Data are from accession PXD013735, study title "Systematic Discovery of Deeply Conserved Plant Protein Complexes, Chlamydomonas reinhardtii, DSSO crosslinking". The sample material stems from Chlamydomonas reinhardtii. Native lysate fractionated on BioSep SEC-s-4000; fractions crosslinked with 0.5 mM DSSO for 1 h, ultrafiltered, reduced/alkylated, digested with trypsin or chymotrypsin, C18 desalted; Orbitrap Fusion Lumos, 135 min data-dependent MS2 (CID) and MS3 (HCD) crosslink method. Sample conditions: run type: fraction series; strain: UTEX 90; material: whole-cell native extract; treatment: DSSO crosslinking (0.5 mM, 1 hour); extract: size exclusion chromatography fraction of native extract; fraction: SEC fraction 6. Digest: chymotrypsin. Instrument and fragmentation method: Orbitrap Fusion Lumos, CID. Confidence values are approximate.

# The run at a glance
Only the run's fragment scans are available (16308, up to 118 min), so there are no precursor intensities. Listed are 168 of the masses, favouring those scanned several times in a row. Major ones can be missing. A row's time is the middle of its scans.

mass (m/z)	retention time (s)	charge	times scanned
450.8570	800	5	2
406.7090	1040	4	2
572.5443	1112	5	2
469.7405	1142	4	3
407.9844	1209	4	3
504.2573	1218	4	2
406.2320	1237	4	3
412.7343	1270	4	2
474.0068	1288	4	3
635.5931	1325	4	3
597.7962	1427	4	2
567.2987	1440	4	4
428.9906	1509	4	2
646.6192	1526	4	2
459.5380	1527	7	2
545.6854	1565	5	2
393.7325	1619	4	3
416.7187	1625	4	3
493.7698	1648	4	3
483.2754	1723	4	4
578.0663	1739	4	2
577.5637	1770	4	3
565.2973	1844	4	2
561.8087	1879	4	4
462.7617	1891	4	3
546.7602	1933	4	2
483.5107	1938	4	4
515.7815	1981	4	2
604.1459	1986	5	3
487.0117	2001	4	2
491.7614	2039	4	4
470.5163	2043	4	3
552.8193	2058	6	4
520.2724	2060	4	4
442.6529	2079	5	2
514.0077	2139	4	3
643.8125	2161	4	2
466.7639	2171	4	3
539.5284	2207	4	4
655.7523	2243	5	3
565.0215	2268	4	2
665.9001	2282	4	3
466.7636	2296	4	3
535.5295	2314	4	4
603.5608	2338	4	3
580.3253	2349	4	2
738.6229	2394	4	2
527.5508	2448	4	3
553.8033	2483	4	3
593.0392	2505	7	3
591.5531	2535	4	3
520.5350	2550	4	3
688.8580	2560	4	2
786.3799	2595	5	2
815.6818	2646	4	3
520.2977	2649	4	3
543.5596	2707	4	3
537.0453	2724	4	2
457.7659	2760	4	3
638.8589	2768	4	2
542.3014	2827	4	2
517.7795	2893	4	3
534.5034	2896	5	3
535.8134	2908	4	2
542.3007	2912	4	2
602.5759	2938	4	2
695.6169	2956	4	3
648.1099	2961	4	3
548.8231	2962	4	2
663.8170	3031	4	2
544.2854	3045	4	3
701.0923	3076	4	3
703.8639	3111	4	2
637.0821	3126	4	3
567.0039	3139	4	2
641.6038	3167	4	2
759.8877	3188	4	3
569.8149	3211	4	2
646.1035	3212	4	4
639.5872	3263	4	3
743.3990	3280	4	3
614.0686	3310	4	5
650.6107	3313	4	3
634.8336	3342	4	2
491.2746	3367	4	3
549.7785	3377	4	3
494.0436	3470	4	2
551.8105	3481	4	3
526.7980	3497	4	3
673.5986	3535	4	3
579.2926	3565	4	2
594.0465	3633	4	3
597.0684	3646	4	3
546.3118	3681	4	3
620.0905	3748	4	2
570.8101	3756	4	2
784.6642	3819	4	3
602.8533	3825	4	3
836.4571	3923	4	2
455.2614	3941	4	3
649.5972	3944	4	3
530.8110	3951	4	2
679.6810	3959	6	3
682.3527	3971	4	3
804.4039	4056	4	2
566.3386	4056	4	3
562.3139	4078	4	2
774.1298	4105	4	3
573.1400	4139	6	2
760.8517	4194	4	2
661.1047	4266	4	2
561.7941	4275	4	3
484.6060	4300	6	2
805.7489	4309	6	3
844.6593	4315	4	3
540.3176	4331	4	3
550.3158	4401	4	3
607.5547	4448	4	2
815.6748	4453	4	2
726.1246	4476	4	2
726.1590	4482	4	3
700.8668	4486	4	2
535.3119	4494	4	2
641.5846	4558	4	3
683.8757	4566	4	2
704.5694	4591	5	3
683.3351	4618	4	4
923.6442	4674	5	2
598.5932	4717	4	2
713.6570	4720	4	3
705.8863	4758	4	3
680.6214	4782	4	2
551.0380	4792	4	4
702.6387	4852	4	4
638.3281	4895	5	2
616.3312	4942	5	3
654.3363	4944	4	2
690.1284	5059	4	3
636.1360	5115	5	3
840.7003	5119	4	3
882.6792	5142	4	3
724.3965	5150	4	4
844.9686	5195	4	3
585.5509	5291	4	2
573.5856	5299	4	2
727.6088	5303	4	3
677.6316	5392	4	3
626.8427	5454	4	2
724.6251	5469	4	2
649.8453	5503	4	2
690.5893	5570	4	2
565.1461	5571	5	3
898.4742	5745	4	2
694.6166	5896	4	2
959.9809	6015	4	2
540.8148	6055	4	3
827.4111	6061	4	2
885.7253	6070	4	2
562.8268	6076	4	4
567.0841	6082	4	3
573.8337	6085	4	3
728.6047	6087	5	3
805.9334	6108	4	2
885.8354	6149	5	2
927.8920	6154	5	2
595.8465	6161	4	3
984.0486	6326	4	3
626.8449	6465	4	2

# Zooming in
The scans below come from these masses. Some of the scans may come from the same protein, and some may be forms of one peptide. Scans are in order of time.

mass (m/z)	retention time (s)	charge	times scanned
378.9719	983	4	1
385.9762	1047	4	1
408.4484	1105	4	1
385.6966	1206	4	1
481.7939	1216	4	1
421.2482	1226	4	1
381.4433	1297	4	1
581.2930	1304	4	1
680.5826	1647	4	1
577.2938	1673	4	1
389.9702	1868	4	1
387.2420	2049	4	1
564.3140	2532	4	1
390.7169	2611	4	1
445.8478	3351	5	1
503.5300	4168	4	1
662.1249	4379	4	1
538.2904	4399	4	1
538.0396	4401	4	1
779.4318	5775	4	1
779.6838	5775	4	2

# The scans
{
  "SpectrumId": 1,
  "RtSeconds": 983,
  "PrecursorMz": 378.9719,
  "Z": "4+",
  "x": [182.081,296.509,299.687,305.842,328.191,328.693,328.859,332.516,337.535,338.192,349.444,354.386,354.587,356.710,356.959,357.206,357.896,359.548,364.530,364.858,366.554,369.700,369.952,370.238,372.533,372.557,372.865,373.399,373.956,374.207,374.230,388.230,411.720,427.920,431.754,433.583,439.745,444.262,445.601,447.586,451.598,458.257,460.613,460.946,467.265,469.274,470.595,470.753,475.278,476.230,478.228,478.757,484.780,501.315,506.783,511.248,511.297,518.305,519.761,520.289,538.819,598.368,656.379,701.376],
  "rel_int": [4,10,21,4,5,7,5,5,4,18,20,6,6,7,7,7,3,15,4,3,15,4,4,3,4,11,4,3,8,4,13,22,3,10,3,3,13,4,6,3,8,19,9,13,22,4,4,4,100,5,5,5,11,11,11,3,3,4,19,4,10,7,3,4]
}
Labelled peaks: 299.687 y6 2+, 305.842 b8 3+, 338.192 b9 3+, 388.230 y4, 427.920 b11 3+, 433.583 y12 3+, 451.598 b12 3+, 458.257 b8 2+, 467.265 y13 3+, 475.278 b13 3+, 501.315 y5, 506.783 b9 2+, 598.368 y6
Peptide matches:
* ITC[Carbamidomethyl]KAKNVPIRAAA, probability 0.95
Source protein: Clathrin light chain (CHLRE_03g155650v5, A8J7K1)

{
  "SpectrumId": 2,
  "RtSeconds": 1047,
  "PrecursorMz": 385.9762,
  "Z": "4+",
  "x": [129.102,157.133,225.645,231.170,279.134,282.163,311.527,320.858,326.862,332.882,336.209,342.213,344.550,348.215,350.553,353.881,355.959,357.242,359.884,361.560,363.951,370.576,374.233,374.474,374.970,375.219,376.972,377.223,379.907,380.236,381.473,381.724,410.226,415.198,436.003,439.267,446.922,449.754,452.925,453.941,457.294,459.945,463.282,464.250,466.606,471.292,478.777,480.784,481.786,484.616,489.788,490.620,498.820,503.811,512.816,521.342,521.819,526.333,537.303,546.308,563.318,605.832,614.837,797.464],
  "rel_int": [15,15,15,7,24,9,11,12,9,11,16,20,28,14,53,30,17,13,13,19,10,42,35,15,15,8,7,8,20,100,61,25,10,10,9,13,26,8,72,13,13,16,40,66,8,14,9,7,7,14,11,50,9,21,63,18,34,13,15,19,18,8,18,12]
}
Labelled peaks: 157.133 a2, 225.645 b4 2+, 279.134 y2, 282.163 y5 2+, 326.862 b9 3+, 359.884 b10 3+, 381.473 precursor-H2O 4+, 381.724 precursor-H2O 4+ isotope, 410.226 y11 3+, 439.267 b8 2+, 452.925 y12 3+, 453.941 b13 3+, 464.250 y4, 480.784 b9-H2O 2+, 481.786 y9 2+, 489.788 b9 2+, 490.620 y13 3+, 537.303 y10-H2O 2+, 546.308 y10 2+, 563.318 y5, 605.832 y11-H2O 2+, 614.837 y11 2+
Peptide matches:
* ALKHEGKLTVGKPY, probability 0.99
Source protein: Uncharacterized protein (CHLRE_06g299000v5, A8IP00)

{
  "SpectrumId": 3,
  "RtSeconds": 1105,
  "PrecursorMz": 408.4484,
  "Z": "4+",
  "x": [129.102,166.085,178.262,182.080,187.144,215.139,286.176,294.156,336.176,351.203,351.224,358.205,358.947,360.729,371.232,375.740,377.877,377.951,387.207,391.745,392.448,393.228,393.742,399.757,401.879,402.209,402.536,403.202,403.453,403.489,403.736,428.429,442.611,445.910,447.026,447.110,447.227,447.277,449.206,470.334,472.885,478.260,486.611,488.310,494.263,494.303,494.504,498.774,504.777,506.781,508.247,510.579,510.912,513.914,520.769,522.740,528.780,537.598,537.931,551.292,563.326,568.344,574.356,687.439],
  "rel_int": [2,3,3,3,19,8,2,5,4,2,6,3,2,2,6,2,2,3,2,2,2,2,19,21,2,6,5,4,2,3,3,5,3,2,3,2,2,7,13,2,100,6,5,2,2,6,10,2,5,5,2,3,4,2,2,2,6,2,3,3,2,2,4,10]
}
Labelled peaks: 166.085 y1, 187.144 a2, 215.139 b2, 286.176 b3, 294.156 y5 2+, 392.448 precursor-CH4SO 4+, 393.228 y3, 449.206 y11 3+, 472.885 y12 3+, 510.579 y13 3+, 510.912 y13 3+ isotope, 522.740 b9 2+
Peptide matches:
* TLAPM[Oxidation]RDQDGHARF, probability 0.80
Source protein: Phototropin (PHOT, Q8LPD9), if the peptide is right

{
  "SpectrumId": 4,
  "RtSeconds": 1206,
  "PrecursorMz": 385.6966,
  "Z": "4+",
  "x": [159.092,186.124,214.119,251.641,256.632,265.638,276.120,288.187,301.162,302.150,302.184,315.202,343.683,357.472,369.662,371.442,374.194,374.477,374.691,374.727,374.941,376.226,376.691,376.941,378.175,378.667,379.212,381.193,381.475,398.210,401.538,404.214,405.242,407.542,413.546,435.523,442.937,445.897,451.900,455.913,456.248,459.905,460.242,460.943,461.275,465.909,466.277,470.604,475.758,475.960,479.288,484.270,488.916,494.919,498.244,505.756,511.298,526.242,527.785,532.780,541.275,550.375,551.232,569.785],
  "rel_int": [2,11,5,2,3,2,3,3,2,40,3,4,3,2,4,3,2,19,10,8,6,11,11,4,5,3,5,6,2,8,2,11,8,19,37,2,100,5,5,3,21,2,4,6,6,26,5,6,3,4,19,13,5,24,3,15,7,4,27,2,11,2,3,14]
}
Labelled peaks: 159.092 Imm-W, 256.632 b6-H2O 2+, 265.638 b6 2+, 301.162 b3, 302.150 y2, 371.442 y13 4+, 378.175 b8-H2O 2+, 378.667 b8-NH3 2+, 381.193 precursor-H2O 4+, 413.546 b12 3+, 445.897 b13 3+, 465.909 y12 3+, 466.277 int IKSH, 494.919 y13 3+, 505.756 y8 2+, 526.242 y4, 541.275 y9 2+, 569.785 y10 2+
Peptide matches:
* GSRTGANEIKSHPW, probability 0.99
Source protein: Phototropin (PHOT, Q8LPD9)

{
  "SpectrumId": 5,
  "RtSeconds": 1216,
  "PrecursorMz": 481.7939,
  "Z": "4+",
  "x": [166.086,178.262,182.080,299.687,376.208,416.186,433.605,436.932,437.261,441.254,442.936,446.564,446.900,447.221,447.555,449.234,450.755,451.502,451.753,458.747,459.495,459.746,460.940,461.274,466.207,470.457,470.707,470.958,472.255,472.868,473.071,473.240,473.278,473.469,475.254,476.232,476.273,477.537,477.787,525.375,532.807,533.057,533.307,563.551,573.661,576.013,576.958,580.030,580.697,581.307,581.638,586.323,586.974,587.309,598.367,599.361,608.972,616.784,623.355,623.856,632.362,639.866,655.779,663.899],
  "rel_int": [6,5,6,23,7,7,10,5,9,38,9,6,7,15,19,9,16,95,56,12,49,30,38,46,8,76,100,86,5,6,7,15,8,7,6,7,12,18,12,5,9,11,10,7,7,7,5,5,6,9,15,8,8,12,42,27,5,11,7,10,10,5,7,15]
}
Compared with scan 1, this peptide measures about 411.29 Da heavier. Shared peaks include scan 1's y6 and y6 2+. Shifted by that mass, divided by the ion's charge: that scan's b8 2+ to 663.899 (b12 2+ here), b8 3+ to 442.936 (b12 3+ here).
Labelled peaks: 299.687 y6 2+, 442.936 b12 3+, 477.537 precursor-NH3 4+, 477.787 precursor-NH3 4+ isotope, 525.375 b5, 598.367 y6, 599.361 y17 3+, 663.899 b12 2+
Peptide matches:
* KAVLITC[Carbamidomethyl]KAKNVPIRAAA, probability 0.60
Source protein: Clathrin light chain (CHLRE_03g155650v5, A8J7K1), if the peptide is right

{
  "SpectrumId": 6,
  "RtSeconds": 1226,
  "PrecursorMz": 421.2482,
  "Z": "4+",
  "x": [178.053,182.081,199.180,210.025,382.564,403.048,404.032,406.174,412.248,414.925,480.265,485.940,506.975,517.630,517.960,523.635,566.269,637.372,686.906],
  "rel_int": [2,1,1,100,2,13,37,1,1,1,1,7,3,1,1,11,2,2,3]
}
Labelled peaks: 182.081 y1, 199.180 a2, 382.564 b10 3+, 485.940 y12 3+, 523.635 y13 3+, 637.372 b11 2+, 686.906 b12 2+
Peptide matches:
* LLKGHERPLTQVKY, probability 0.90
Source protein: Eukaryotic translation initiation factor 3 subunit I (CHLRE_03g194400v5, A8IWL4)

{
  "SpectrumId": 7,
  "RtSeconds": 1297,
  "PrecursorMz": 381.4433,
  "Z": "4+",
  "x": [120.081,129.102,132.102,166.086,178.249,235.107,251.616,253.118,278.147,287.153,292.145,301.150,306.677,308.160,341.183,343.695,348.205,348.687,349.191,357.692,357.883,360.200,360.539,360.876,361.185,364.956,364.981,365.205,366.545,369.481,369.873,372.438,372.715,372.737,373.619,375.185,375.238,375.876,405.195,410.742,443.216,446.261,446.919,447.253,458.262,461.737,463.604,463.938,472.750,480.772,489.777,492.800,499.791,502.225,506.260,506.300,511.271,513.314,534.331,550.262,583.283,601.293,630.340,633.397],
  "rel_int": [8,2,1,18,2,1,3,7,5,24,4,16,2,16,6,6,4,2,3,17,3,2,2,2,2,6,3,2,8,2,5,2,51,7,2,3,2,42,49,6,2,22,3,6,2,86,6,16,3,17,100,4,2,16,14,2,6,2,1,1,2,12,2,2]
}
Labelled peaks: 120.081 Imm-F, 166.086 y1, 251.616 b4 2+, 292.145 b5-H2O 2+, 301.150 b5 2+, 308.160 y7 3+, 341.183 y8 3+, 348.687 b6-H2O 2+, 357.692 b6 2+, 405.195 y6 2+, 461.737 y7 2+, 502.225 b4, 511.271 y8 2+, 583.283 b5-H2O, 601.293 b5
Peptide matches:
* SREEVLGRNC[Carbamidomethyl]RF, probability 0.90
Source protein: Phototropin (PHOT, Q8LPD9)

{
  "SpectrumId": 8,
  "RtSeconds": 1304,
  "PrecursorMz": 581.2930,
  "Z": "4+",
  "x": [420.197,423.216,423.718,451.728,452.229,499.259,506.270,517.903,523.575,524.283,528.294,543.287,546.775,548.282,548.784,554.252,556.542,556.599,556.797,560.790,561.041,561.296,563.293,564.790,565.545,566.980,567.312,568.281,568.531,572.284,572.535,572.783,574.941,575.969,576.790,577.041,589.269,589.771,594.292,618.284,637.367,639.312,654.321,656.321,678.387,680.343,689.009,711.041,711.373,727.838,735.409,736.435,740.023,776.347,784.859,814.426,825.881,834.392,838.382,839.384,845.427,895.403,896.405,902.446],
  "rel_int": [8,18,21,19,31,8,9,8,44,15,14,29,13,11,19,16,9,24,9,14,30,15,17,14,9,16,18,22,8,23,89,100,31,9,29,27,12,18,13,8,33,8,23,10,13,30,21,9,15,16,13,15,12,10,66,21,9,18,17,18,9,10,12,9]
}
Labelled peaks: 499.259 b9-H2O 2+, 506.270 y4-H2O, 523.575 y13 3+, 524.283 y4, 546.775 y9 2+, 556.599 y14 3+, 576.790 precursor-H2O 4+, 577.041 precursor-NH3 4+, 594.292 y15 3+, 637.367 b6-H2O, 639.312 y5, 654.321 y11 2+, 689.009 y18 3+, 727.838 y12 2+, 736.435 b7-H2O, 776.347 y13-NH3 2+, 784.859 y13 2+, 825.881 y14-NH3 2+, 834.392 y14 2+
Peptide matches:
* EKVNALVNM[Oxidation]NTSHTKDVSRY, probability 0.90
Source protein: Clathrin light chain (CHLRE_03g155650v5, A8J7K1)

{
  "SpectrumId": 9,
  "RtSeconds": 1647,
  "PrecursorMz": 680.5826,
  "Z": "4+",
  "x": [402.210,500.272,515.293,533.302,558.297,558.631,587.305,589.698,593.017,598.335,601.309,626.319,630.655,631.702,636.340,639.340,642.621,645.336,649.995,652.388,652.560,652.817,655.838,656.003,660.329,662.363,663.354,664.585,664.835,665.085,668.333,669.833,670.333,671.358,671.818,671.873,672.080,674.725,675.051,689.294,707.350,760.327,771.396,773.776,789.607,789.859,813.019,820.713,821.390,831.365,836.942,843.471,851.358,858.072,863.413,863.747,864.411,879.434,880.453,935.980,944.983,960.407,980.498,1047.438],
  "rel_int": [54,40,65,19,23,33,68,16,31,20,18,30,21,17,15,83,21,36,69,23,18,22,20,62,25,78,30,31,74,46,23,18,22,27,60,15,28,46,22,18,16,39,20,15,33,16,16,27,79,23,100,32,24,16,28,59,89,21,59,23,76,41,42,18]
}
Labelled peaks: 558.297 y14 3+, 558.631 y14 3+ isotope, 587.305 y15 3+, 664.585 precursor-CH4SO 4+, 664.835 precursor-CH4SO 4+ isotope, 665.085 precursor-CH4SO 4+ 2nd isotope, 689.294 b6, 760.327 b7, 820.713 b22 3+, 821.390 y22 3+, 831.365 b8, 836.942 y14 2+, 863.413 b23 3+, 863.747 b23 3+ isotope, 864.411 y23 3+, 880.453 y15 2+, 935.980 y16-H2O 2+, 944.983 y16 2+, 960.407 b9, 980.498 y17 2+, 1047.438 b10
Peptide matches:
* KEAAEC[Carbamidomethyl]AAESPQGQLRTRDVM[Oxidation]DKL, probability 0.90
Source protein: Clathrin heavy chain (CHLRE_02g101400v5, A0A2K3E2B8)

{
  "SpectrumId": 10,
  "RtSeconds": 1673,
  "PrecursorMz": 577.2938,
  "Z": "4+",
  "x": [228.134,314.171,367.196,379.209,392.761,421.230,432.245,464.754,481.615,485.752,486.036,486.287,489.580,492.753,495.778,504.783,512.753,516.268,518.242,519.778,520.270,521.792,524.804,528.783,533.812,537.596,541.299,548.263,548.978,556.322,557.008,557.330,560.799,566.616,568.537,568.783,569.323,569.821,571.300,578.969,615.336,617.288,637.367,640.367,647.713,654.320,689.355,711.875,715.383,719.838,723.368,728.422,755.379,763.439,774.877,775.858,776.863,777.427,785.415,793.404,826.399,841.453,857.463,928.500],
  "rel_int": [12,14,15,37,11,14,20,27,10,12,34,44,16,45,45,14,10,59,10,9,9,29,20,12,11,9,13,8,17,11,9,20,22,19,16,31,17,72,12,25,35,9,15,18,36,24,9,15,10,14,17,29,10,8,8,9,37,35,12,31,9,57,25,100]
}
Against scan 8, the neutral mass is about 16.00 Da lighter. Shared peaks include scan 8's y11 2+. Moved by the same mass, divided by the ion's charge: that scan's y12 2+ to 719.838, y13 2+ to 776.863, y13 3+ to 518.242, y14 2+ to 826.399.
Labelled peaks: 518.242 y13 3+, 637.367 b6-H2O, 654.320 y11 2+, 719.838 y12 2+, 776.863 y13 2+, 826.399 y14 2+
Peptide matches:
* EKVNALVNMNTSHTKDVSRY, probability 0.60
Source protein: Clathrin light chain (CHLRE_03g155650v5, A8J7K1), if the peptide is right

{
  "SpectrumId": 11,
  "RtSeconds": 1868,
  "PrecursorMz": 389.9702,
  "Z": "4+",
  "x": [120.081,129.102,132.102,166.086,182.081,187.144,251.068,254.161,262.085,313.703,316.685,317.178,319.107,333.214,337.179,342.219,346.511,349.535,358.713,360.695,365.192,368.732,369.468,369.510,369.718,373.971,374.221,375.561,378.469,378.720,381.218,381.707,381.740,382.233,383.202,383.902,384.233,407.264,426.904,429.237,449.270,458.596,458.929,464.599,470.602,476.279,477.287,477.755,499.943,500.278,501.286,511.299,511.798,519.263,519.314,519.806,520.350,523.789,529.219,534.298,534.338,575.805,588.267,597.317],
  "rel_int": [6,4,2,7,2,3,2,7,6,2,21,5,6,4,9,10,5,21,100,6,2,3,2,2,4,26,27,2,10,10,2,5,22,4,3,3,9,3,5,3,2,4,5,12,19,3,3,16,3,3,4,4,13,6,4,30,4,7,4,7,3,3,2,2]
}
Labelled peaks: 120.081 Imm-F, 166.086 y1, 254.161 b2, 346.511 b8 3+, 365.192 b3-H2O, 373.971 precursor-CH4SO 4+, 374.221 precursor-CH4SO 4+ isotope, 383.202 b3, 407.264 y3, 426.904 b10 3+, 464.599 b11 3+, 511.299 b4, 519.263 b8 2+, 520.350 y4, 523.789 y8 2+, 575.805 b9 2+
Peptide matches:
* RPEKLM[Oxidation]EHLKLF, probability 0.90
Source protein: Clathrin heavy chain (CHLRE_02g101400v5, A0A2K3E2B8)

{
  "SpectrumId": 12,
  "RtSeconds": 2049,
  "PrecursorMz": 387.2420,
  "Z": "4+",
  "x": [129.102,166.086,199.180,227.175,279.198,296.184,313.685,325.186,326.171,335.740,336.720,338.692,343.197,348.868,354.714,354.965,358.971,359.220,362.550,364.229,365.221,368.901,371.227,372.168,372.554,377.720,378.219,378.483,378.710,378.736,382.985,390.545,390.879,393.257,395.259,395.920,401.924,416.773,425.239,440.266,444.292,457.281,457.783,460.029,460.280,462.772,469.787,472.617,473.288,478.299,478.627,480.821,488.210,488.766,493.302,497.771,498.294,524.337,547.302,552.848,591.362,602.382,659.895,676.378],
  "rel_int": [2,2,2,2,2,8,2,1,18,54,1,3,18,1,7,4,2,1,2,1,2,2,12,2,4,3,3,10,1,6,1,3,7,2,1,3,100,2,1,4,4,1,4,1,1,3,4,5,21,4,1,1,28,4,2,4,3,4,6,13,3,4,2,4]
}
Labelled peaks: 296.184 y5 2+, 325.186 b3-H2O, 326.171 b3-NH3, 343.197 b3, 368.901 y10 3+, 382.985 precursor-NH3 4+, 401.924 y11 3+, 416.773 y7 2+, 425.239 b4-NH3, 440.266 y12 3+, 444.292 y4, 469.787 b9-NH3 2+, 473.288 y13 3+, 478.299 b9 2+, 480.821 y8 2+, 524.337 y9 2+, 552.848 y10 2+, 591.362 y5, 602.382 y11 2+, 659.895 y12 2+
Peptide matches:
* KVDVGSKIKFGRVL, probability 0.99
Source protein: Uncharacterized protein (CHLRE_06g299000v5, A8IP00)

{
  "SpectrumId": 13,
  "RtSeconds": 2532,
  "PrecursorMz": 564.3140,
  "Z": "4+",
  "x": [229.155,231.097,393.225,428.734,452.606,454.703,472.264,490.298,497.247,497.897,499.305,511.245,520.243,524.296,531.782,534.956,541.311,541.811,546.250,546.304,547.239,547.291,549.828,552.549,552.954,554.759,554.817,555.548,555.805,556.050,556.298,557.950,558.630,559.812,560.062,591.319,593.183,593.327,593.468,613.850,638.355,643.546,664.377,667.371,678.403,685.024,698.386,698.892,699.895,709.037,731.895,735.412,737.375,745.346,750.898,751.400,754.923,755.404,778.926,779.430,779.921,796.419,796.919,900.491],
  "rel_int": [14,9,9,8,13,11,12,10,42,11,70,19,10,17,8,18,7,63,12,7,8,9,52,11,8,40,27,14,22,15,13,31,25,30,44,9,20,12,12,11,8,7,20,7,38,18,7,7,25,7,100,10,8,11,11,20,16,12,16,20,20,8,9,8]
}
Labelled peaks: 428.734 b9 2+, 559.812 precursor-H2O 4+, 560.062 precursor-NH3 4+, 591.319 b13-NH3 2+, 613.850 y10 2+, 664.377 y11 2+, 698.386 b7, 699.895 y12 2+, 735.412 y13 2+, 778.926 y14 2+, 779.430 y14 2+ isotope
Peptide matches:
* GGGRKLESAATVAERQVRQQL, probability 0.90
Source protein: Plastid lipid-associated protein/fibrillin conserved domain-containing protein (CHLRE_07g325736v5, A0A2K3DJF7)

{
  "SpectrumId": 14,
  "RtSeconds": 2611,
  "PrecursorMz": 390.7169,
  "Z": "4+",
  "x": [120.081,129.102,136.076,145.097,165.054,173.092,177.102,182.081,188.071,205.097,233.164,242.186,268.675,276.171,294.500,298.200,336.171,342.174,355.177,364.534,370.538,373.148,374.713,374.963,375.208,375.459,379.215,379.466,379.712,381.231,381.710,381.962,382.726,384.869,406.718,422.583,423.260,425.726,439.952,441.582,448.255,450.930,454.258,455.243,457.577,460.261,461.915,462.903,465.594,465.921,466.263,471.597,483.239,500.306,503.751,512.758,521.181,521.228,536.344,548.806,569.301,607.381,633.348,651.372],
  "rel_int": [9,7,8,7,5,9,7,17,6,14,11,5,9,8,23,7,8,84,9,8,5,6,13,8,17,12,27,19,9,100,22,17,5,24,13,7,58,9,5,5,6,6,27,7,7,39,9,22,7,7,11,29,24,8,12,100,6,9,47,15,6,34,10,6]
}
Labelled peaks: 120.081 Imm-F, 136.076 Imm-Y, 182.081 y1, 242.186 int IK, 268.675 y4 2+, 276.171 b2, 342.174 b9 3+, 374.713 y6 2+, 406.718 b7 2+, 423.260 y3, 455.243 b8 2+, 460.261 b12 3+, 471.597 y12 3+, 503.751 b9-H2O 2+, 512.758 b9 2+, 536.344 y4, 548.806 y9 2+, 569.301 b10 2+, 633.348 b11 2+, 651.372 y5
Peptide matches:
* FKTSGKYPDIKLY, probability 0.99
Source protein: Uncharacterized protein (CHLRE_01g028850v5, A8HQC6)

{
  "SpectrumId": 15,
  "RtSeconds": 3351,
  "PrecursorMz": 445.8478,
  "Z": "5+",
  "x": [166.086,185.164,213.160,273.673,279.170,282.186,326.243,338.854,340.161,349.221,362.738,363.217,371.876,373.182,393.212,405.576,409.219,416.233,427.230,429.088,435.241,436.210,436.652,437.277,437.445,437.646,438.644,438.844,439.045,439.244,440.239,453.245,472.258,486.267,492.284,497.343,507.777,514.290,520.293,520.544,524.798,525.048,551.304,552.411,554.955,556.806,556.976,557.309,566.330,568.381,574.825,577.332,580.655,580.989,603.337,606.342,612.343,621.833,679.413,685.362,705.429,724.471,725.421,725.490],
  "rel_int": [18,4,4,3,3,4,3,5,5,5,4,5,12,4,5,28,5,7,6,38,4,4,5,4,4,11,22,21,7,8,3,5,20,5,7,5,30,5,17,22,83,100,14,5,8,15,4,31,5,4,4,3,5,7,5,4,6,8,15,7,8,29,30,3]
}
Labelled peaks: 166.086 y1, 273.673 y4-NH3 2+, 279.170 y2, 282.186 y4 2+, 338.854 y8 3+, 371.876 y9 3+, 373.182 b3, 472.258 y7 2+, 486.267 b4, 492.284 b9 2+, 507.777 y8 2+, 514.290 y13 3+, 554.955 b15 3+, 556.806 b10 2+, 556.976 y14 3+, 580.655 y15 3+, 580.989 y15 3+ isotope, 606.342 b11 2+, 621.833 y10 2+, 685.362 b6
Peptide matches:
* [Acetyl]-SSRLAQKAVEVAHQDKRLF, probability 0.99
Source protein: NADH:ubiquinone oxidoreductase B14 subunit (CHLRE_12g555250v5, Q6UKY9)

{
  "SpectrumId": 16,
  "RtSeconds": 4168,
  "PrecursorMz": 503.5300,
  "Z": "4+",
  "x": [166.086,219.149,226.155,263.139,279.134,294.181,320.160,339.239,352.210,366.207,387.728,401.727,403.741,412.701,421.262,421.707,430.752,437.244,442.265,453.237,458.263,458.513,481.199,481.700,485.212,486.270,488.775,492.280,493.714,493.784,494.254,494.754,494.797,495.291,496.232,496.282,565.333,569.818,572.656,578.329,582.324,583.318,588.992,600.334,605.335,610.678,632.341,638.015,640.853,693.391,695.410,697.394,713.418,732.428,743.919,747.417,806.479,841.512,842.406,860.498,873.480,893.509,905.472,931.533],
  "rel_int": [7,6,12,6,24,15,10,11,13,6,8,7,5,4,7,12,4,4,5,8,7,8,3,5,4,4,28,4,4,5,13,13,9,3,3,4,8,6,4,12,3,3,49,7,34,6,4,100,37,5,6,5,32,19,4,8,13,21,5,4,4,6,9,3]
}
Labelled peaks: 219.149 a2, 279.134 y2, 366.207 b6 2+, 401.727 b7 2+, 437.244 b8 2+, 493.784 b9 2+, 496.282 b13 3+, 569.818 y9 2+, 578.329 b15 3+, 588.992 y15 3+, 605.335 y10 2+, 610.678 b16 3+, 632.341 y11-NH3 2+, 638.015 y16 3+, 640.853 y11 2+, 697.394 y12 2+, 743.919 b13 2+, 873.480 b8
Peptide matches:
* VFKDQLAAITRKDFVPY, probability 0.99
Source protein: Uncharacterized protein (CHLRE_07g328075v5, A8IHI5)

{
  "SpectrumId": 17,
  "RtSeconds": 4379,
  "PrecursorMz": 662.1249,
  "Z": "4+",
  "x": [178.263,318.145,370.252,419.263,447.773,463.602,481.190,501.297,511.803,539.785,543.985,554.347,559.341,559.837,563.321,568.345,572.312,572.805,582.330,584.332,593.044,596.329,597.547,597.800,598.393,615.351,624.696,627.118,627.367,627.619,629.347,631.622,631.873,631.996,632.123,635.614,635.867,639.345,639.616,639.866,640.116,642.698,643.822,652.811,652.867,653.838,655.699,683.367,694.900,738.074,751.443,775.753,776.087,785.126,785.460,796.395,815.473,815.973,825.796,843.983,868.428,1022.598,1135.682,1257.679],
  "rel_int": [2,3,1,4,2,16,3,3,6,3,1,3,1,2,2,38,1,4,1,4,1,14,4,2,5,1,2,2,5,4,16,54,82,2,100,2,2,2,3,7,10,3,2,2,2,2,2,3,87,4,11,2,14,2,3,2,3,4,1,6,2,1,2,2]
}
Labelled peaks: no ion series assigned
Peptide matches: no reliable match

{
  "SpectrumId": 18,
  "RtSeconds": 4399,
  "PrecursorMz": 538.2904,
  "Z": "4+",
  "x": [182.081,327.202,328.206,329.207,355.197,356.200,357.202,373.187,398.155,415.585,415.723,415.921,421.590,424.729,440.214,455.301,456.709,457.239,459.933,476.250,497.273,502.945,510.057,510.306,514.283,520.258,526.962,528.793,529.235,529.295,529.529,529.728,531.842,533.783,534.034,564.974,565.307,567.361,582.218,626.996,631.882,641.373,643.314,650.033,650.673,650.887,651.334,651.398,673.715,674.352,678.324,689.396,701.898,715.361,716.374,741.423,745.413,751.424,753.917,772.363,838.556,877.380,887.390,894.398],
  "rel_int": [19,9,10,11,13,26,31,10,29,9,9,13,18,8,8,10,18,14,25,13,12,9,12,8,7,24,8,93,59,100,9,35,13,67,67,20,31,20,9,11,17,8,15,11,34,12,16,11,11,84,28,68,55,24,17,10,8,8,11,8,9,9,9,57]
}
Labelled peaks: 182.081 y1, 421.590 y10 3+, 440.214 b5-NH3, 457.239 b5, 459.933 y11 3+, 502.945 y12 3+, 531.842 y8 2+, 533.783 precursor-NH3 4+, 534.034 precursor-NH3 4+ isotope, 564.974 y13 3+, 565.307 y13 3+ isotope, 567.361 y9 2+, 626.996 y15 3+, 631.882 y10 2+, 643.314 b6, 650.673 y16 3+, 674.352 y17 3+, 689.396 y11 2+, 753.917 y12 2+, 772.363 b7, 887.390 b8
Peptide matches:
* KAAADWEDEALKRIITRY via the M+1 peak, probability 0.99
Source protein: Mitochondrial NADH:ubiquinone oxidoreductase 10 kDa subunit (CHLRE_13g571150v5, Q6QAY2)

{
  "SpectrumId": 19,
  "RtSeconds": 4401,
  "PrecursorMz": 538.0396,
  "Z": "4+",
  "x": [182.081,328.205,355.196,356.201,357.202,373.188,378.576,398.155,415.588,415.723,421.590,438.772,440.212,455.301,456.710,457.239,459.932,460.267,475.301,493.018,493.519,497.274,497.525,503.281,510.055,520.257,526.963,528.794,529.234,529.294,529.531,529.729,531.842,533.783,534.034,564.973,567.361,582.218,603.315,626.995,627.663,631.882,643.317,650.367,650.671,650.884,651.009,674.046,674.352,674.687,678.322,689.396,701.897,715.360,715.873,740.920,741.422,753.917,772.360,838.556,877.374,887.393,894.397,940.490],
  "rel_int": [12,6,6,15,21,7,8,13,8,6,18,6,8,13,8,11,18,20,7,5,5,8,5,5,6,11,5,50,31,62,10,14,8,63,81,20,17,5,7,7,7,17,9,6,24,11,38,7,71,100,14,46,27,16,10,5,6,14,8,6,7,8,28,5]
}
Labelled peaks: 182.081 y1, 378.576 y9 3+, 421.590 y10 3+, 440.212 b5-NH3, 457.239 b5, 459.932 y11 3+, 460.267 y11 3+ isotope, 475.301 y7 2+, 531.842 y8 2+, 533.783 precursor-NH3 4+, 534.034 precursor-NH3 4+ isotope, 564.973 y13 3+, 567.361 y9 2+, 603.315 y14 3+, 626.995 y15 3+, 631.882 y10 2+, 643.317 b6, 650.671 y16 3+, 651.009 y16 3+ isotope, 674.352 y17 3+, 674.687 y17 3+ isotope, 689.396 y11 2+, 753.917 y12 2+, 772.360 b7, 887.393 b8
Peptide matches:
* KAAADWEDEALKRIITRY, probability 0.99
Source protein: Mitochondrial NADH:ubiquinone oxidoreductase 10 kDa subunit (CHLRE_13g571150v5, Q6QAY2)

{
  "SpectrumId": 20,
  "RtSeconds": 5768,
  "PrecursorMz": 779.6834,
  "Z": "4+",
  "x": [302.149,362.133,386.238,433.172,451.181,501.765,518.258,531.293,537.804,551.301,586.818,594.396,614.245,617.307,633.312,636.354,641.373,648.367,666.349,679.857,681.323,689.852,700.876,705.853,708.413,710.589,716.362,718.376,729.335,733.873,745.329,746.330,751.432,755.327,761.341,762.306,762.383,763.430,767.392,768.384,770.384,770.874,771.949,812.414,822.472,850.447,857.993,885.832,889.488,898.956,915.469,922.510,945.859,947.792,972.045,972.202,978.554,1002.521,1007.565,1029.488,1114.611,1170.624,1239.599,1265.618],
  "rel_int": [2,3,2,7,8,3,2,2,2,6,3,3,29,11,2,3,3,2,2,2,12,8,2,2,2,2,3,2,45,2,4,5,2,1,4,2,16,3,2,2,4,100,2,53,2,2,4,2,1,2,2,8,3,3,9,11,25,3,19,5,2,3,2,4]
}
Labelled peaks: 386.238 b4, 501.765 b9 2+, 551.301 b10 2+, 586.818 b11 2+, 636.354 b12 2+, 648.367 y17 3+, 700.876 b13 2+, 708.413 y12 2+, 716.362 int PYLENV, 822.472 y14 2+, 850.447 b16 2+, 857.993 y15 2+, 922.510 y16 2+, 972.045 y17 2+, 972.202 y26 3+, 978.554 b27 3+, 1002.521 b9, 1007.565 y18 2+, 1170.624 b21 2+
Peptide matches:
* TVGKPYLENVAVEAEVIEELRGPKVIVY via the M+1 peak, probability 0.90
Source protein: Uncharacterized protein (CHLRE_06g299000v5, A8IP00)

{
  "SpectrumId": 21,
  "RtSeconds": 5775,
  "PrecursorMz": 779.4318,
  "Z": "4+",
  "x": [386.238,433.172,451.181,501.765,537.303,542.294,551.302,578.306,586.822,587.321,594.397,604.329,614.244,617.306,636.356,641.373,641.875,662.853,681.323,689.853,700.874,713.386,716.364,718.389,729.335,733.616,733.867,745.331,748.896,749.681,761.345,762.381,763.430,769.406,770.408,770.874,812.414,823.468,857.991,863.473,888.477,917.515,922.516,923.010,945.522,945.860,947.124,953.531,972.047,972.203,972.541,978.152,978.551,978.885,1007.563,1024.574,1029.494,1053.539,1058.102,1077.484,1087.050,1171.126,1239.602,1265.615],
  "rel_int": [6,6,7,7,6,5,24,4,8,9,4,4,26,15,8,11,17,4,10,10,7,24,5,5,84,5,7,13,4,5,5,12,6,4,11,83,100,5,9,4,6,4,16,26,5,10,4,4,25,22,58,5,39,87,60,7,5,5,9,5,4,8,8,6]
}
Labelled peaks: 386.238 b4, 501.765 b9 2+, 542.294 b10-H2O 2+, 551.302 b10 2+, 578.306 b11-NH3 2+, 586.822 b11 2+, 587.321 b11 2+ isotope, 636.356 b12 2+, 700.874 b13 2+, 716.364 int PYLENV, 857.991 y15 2+, 888.477 b8, 922.516 y16 2+, 923.010 y16 2+ isotope, 945.522 b26 3+, 945.860 b26 3+ isotope, 972.047 y17 2+, 972.203 y26 3+, 972.541 y26 3+ isotope, 978.551 b27 3+, 978.885 b27 3+ isotope, 1007.563 y18 2+
Peptide matches:
* TVGKPYLENVAVEAEVIEELRGPKVIVY, probability 0.90
Source protein: Uncharacterized protein (CHLRE_06g299000v5, A8IP00)

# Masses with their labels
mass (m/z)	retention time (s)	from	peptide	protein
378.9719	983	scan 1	ITC[Carbamidomethyl]KAKNVPIRAAA	Clathrin light chain (A8J7K1)
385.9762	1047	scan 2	ALKHEGKLTVGKPY	Uncharacterized protein (A8IP00)
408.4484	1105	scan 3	TLAPM[Oxidation]RDQDGHARF (uncertain)	PHOT, if the peptide is right
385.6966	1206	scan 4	GSRTGANEIKSHPW	PHOT
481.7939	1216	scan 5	KAVLITC[Carbamidomethyl]KAKNVPIRAAA (uncertain)	Clathrin light chain (A8J7K1), if the peptide is right
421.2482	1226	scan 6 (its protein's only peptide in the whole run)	LLKGHERPLTQVKY	Eukaryotic translation initiation factor 3 subunit I (A8IWL4) (rests on one peptide)
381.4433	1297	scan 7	SREEVLGRNC[Carbamidomethyl]RF	PHOT
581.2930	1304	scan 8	EKVNALVNM[Oxidation]NTSHTKDVSRY	Clathrin light chain (A8J7K1)
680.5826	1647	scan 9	KEAAEC[Carbamidomethyl]AAESPQGQLRTRDVM[Oxidation]DKL	Clathrin heavy chain (A0A2K3E2B8)
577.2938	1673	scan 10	EKVNALVNMNTSHTKDVSRY (uncertain)	Clathrin light chain (A8J7K1), if the peptide is right
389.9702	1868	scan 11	RPEKLM[Oxidation]EHLKLF	Clathrin heavy chain (A0A2K3E2B8)
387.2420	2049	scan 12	KVDVGSKIKFGRVL	Uncharacterized protein (A8IP00)
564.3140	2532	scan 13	GGGRKLESAATVAERQVRQQL	Plastid lipid-associated protein/fibrillin conserved domain-containing protein (A0A2K3DJF7)
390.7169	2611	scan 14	FKTSGKYPDIKLY	Uncharacterized protein (A8HQC6)
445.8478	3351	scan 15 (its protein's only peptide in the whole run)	[Acetyl]-SSRLAQKAVEVAHQDKRLF	NADH:ubiquinone oxidoreductase B14 subunit (Q6UKY9) (rests on one peptide)
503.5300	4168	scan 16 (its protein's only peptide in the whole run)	VFKDQLAAITRKDFVPY	Uncharacterized protein (A8IHI5) (rests on one peptide)
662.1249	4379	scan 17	unknown	-
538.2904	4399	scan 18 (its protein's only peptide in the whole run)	KAAADWEDEALKRIITRY via the M+1 peak	Mitochondrial NADH:ubiquinone oxidoreductase 10 kDa subunit (Q6QAY2) (rests on one peptide)
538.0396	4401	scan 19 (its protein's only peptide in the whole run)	KAAADWEDEALKRIITRY	Mitochondrial NADH:ubiquinone oxidoreductase 10 kDa subunit (Q6QAY2) (rests on one peptide)
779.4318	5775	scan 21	TVGKPYLENVAVEAEVIEELRGPKVIVY	Uncharacterized protein (A8IP00)
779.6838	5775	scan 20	TVGKPYLENVAVEAEVIEELRGPKVIVY via the M+1 peak	Uncharacterized protein (A8IP00)

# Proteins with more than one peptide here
- Scans 1 and 8: 2 peptides of Clathrin light chain (CHLRE_03g155650v5, A8J7K1). These scans cover residues 191-210 and 215-228 of its 228 residues. Scans 5 and 10 may belong here too.
- Scans 2, 12, 20 and 21: 3 peptides of Uncharacterized protein (CHLRE_06g299000v5, A8IP00). These scans cover residues 102-151 of its 179 residues.
- Scans 4 and 7: 2 peptides of Phototropin (PHOT, Q8LPD9). These scans cover residues 241-252 and 698-711 of its 749 residues. Scan 3 may belong here too.
- Scans 9 and 11: 2 peptides of Clathrin heavy chain (CHLRE_02g101400v5, A0A2K3E2B8). These scans cover residues 388-411 and 1339-1350 of its 1711 residues.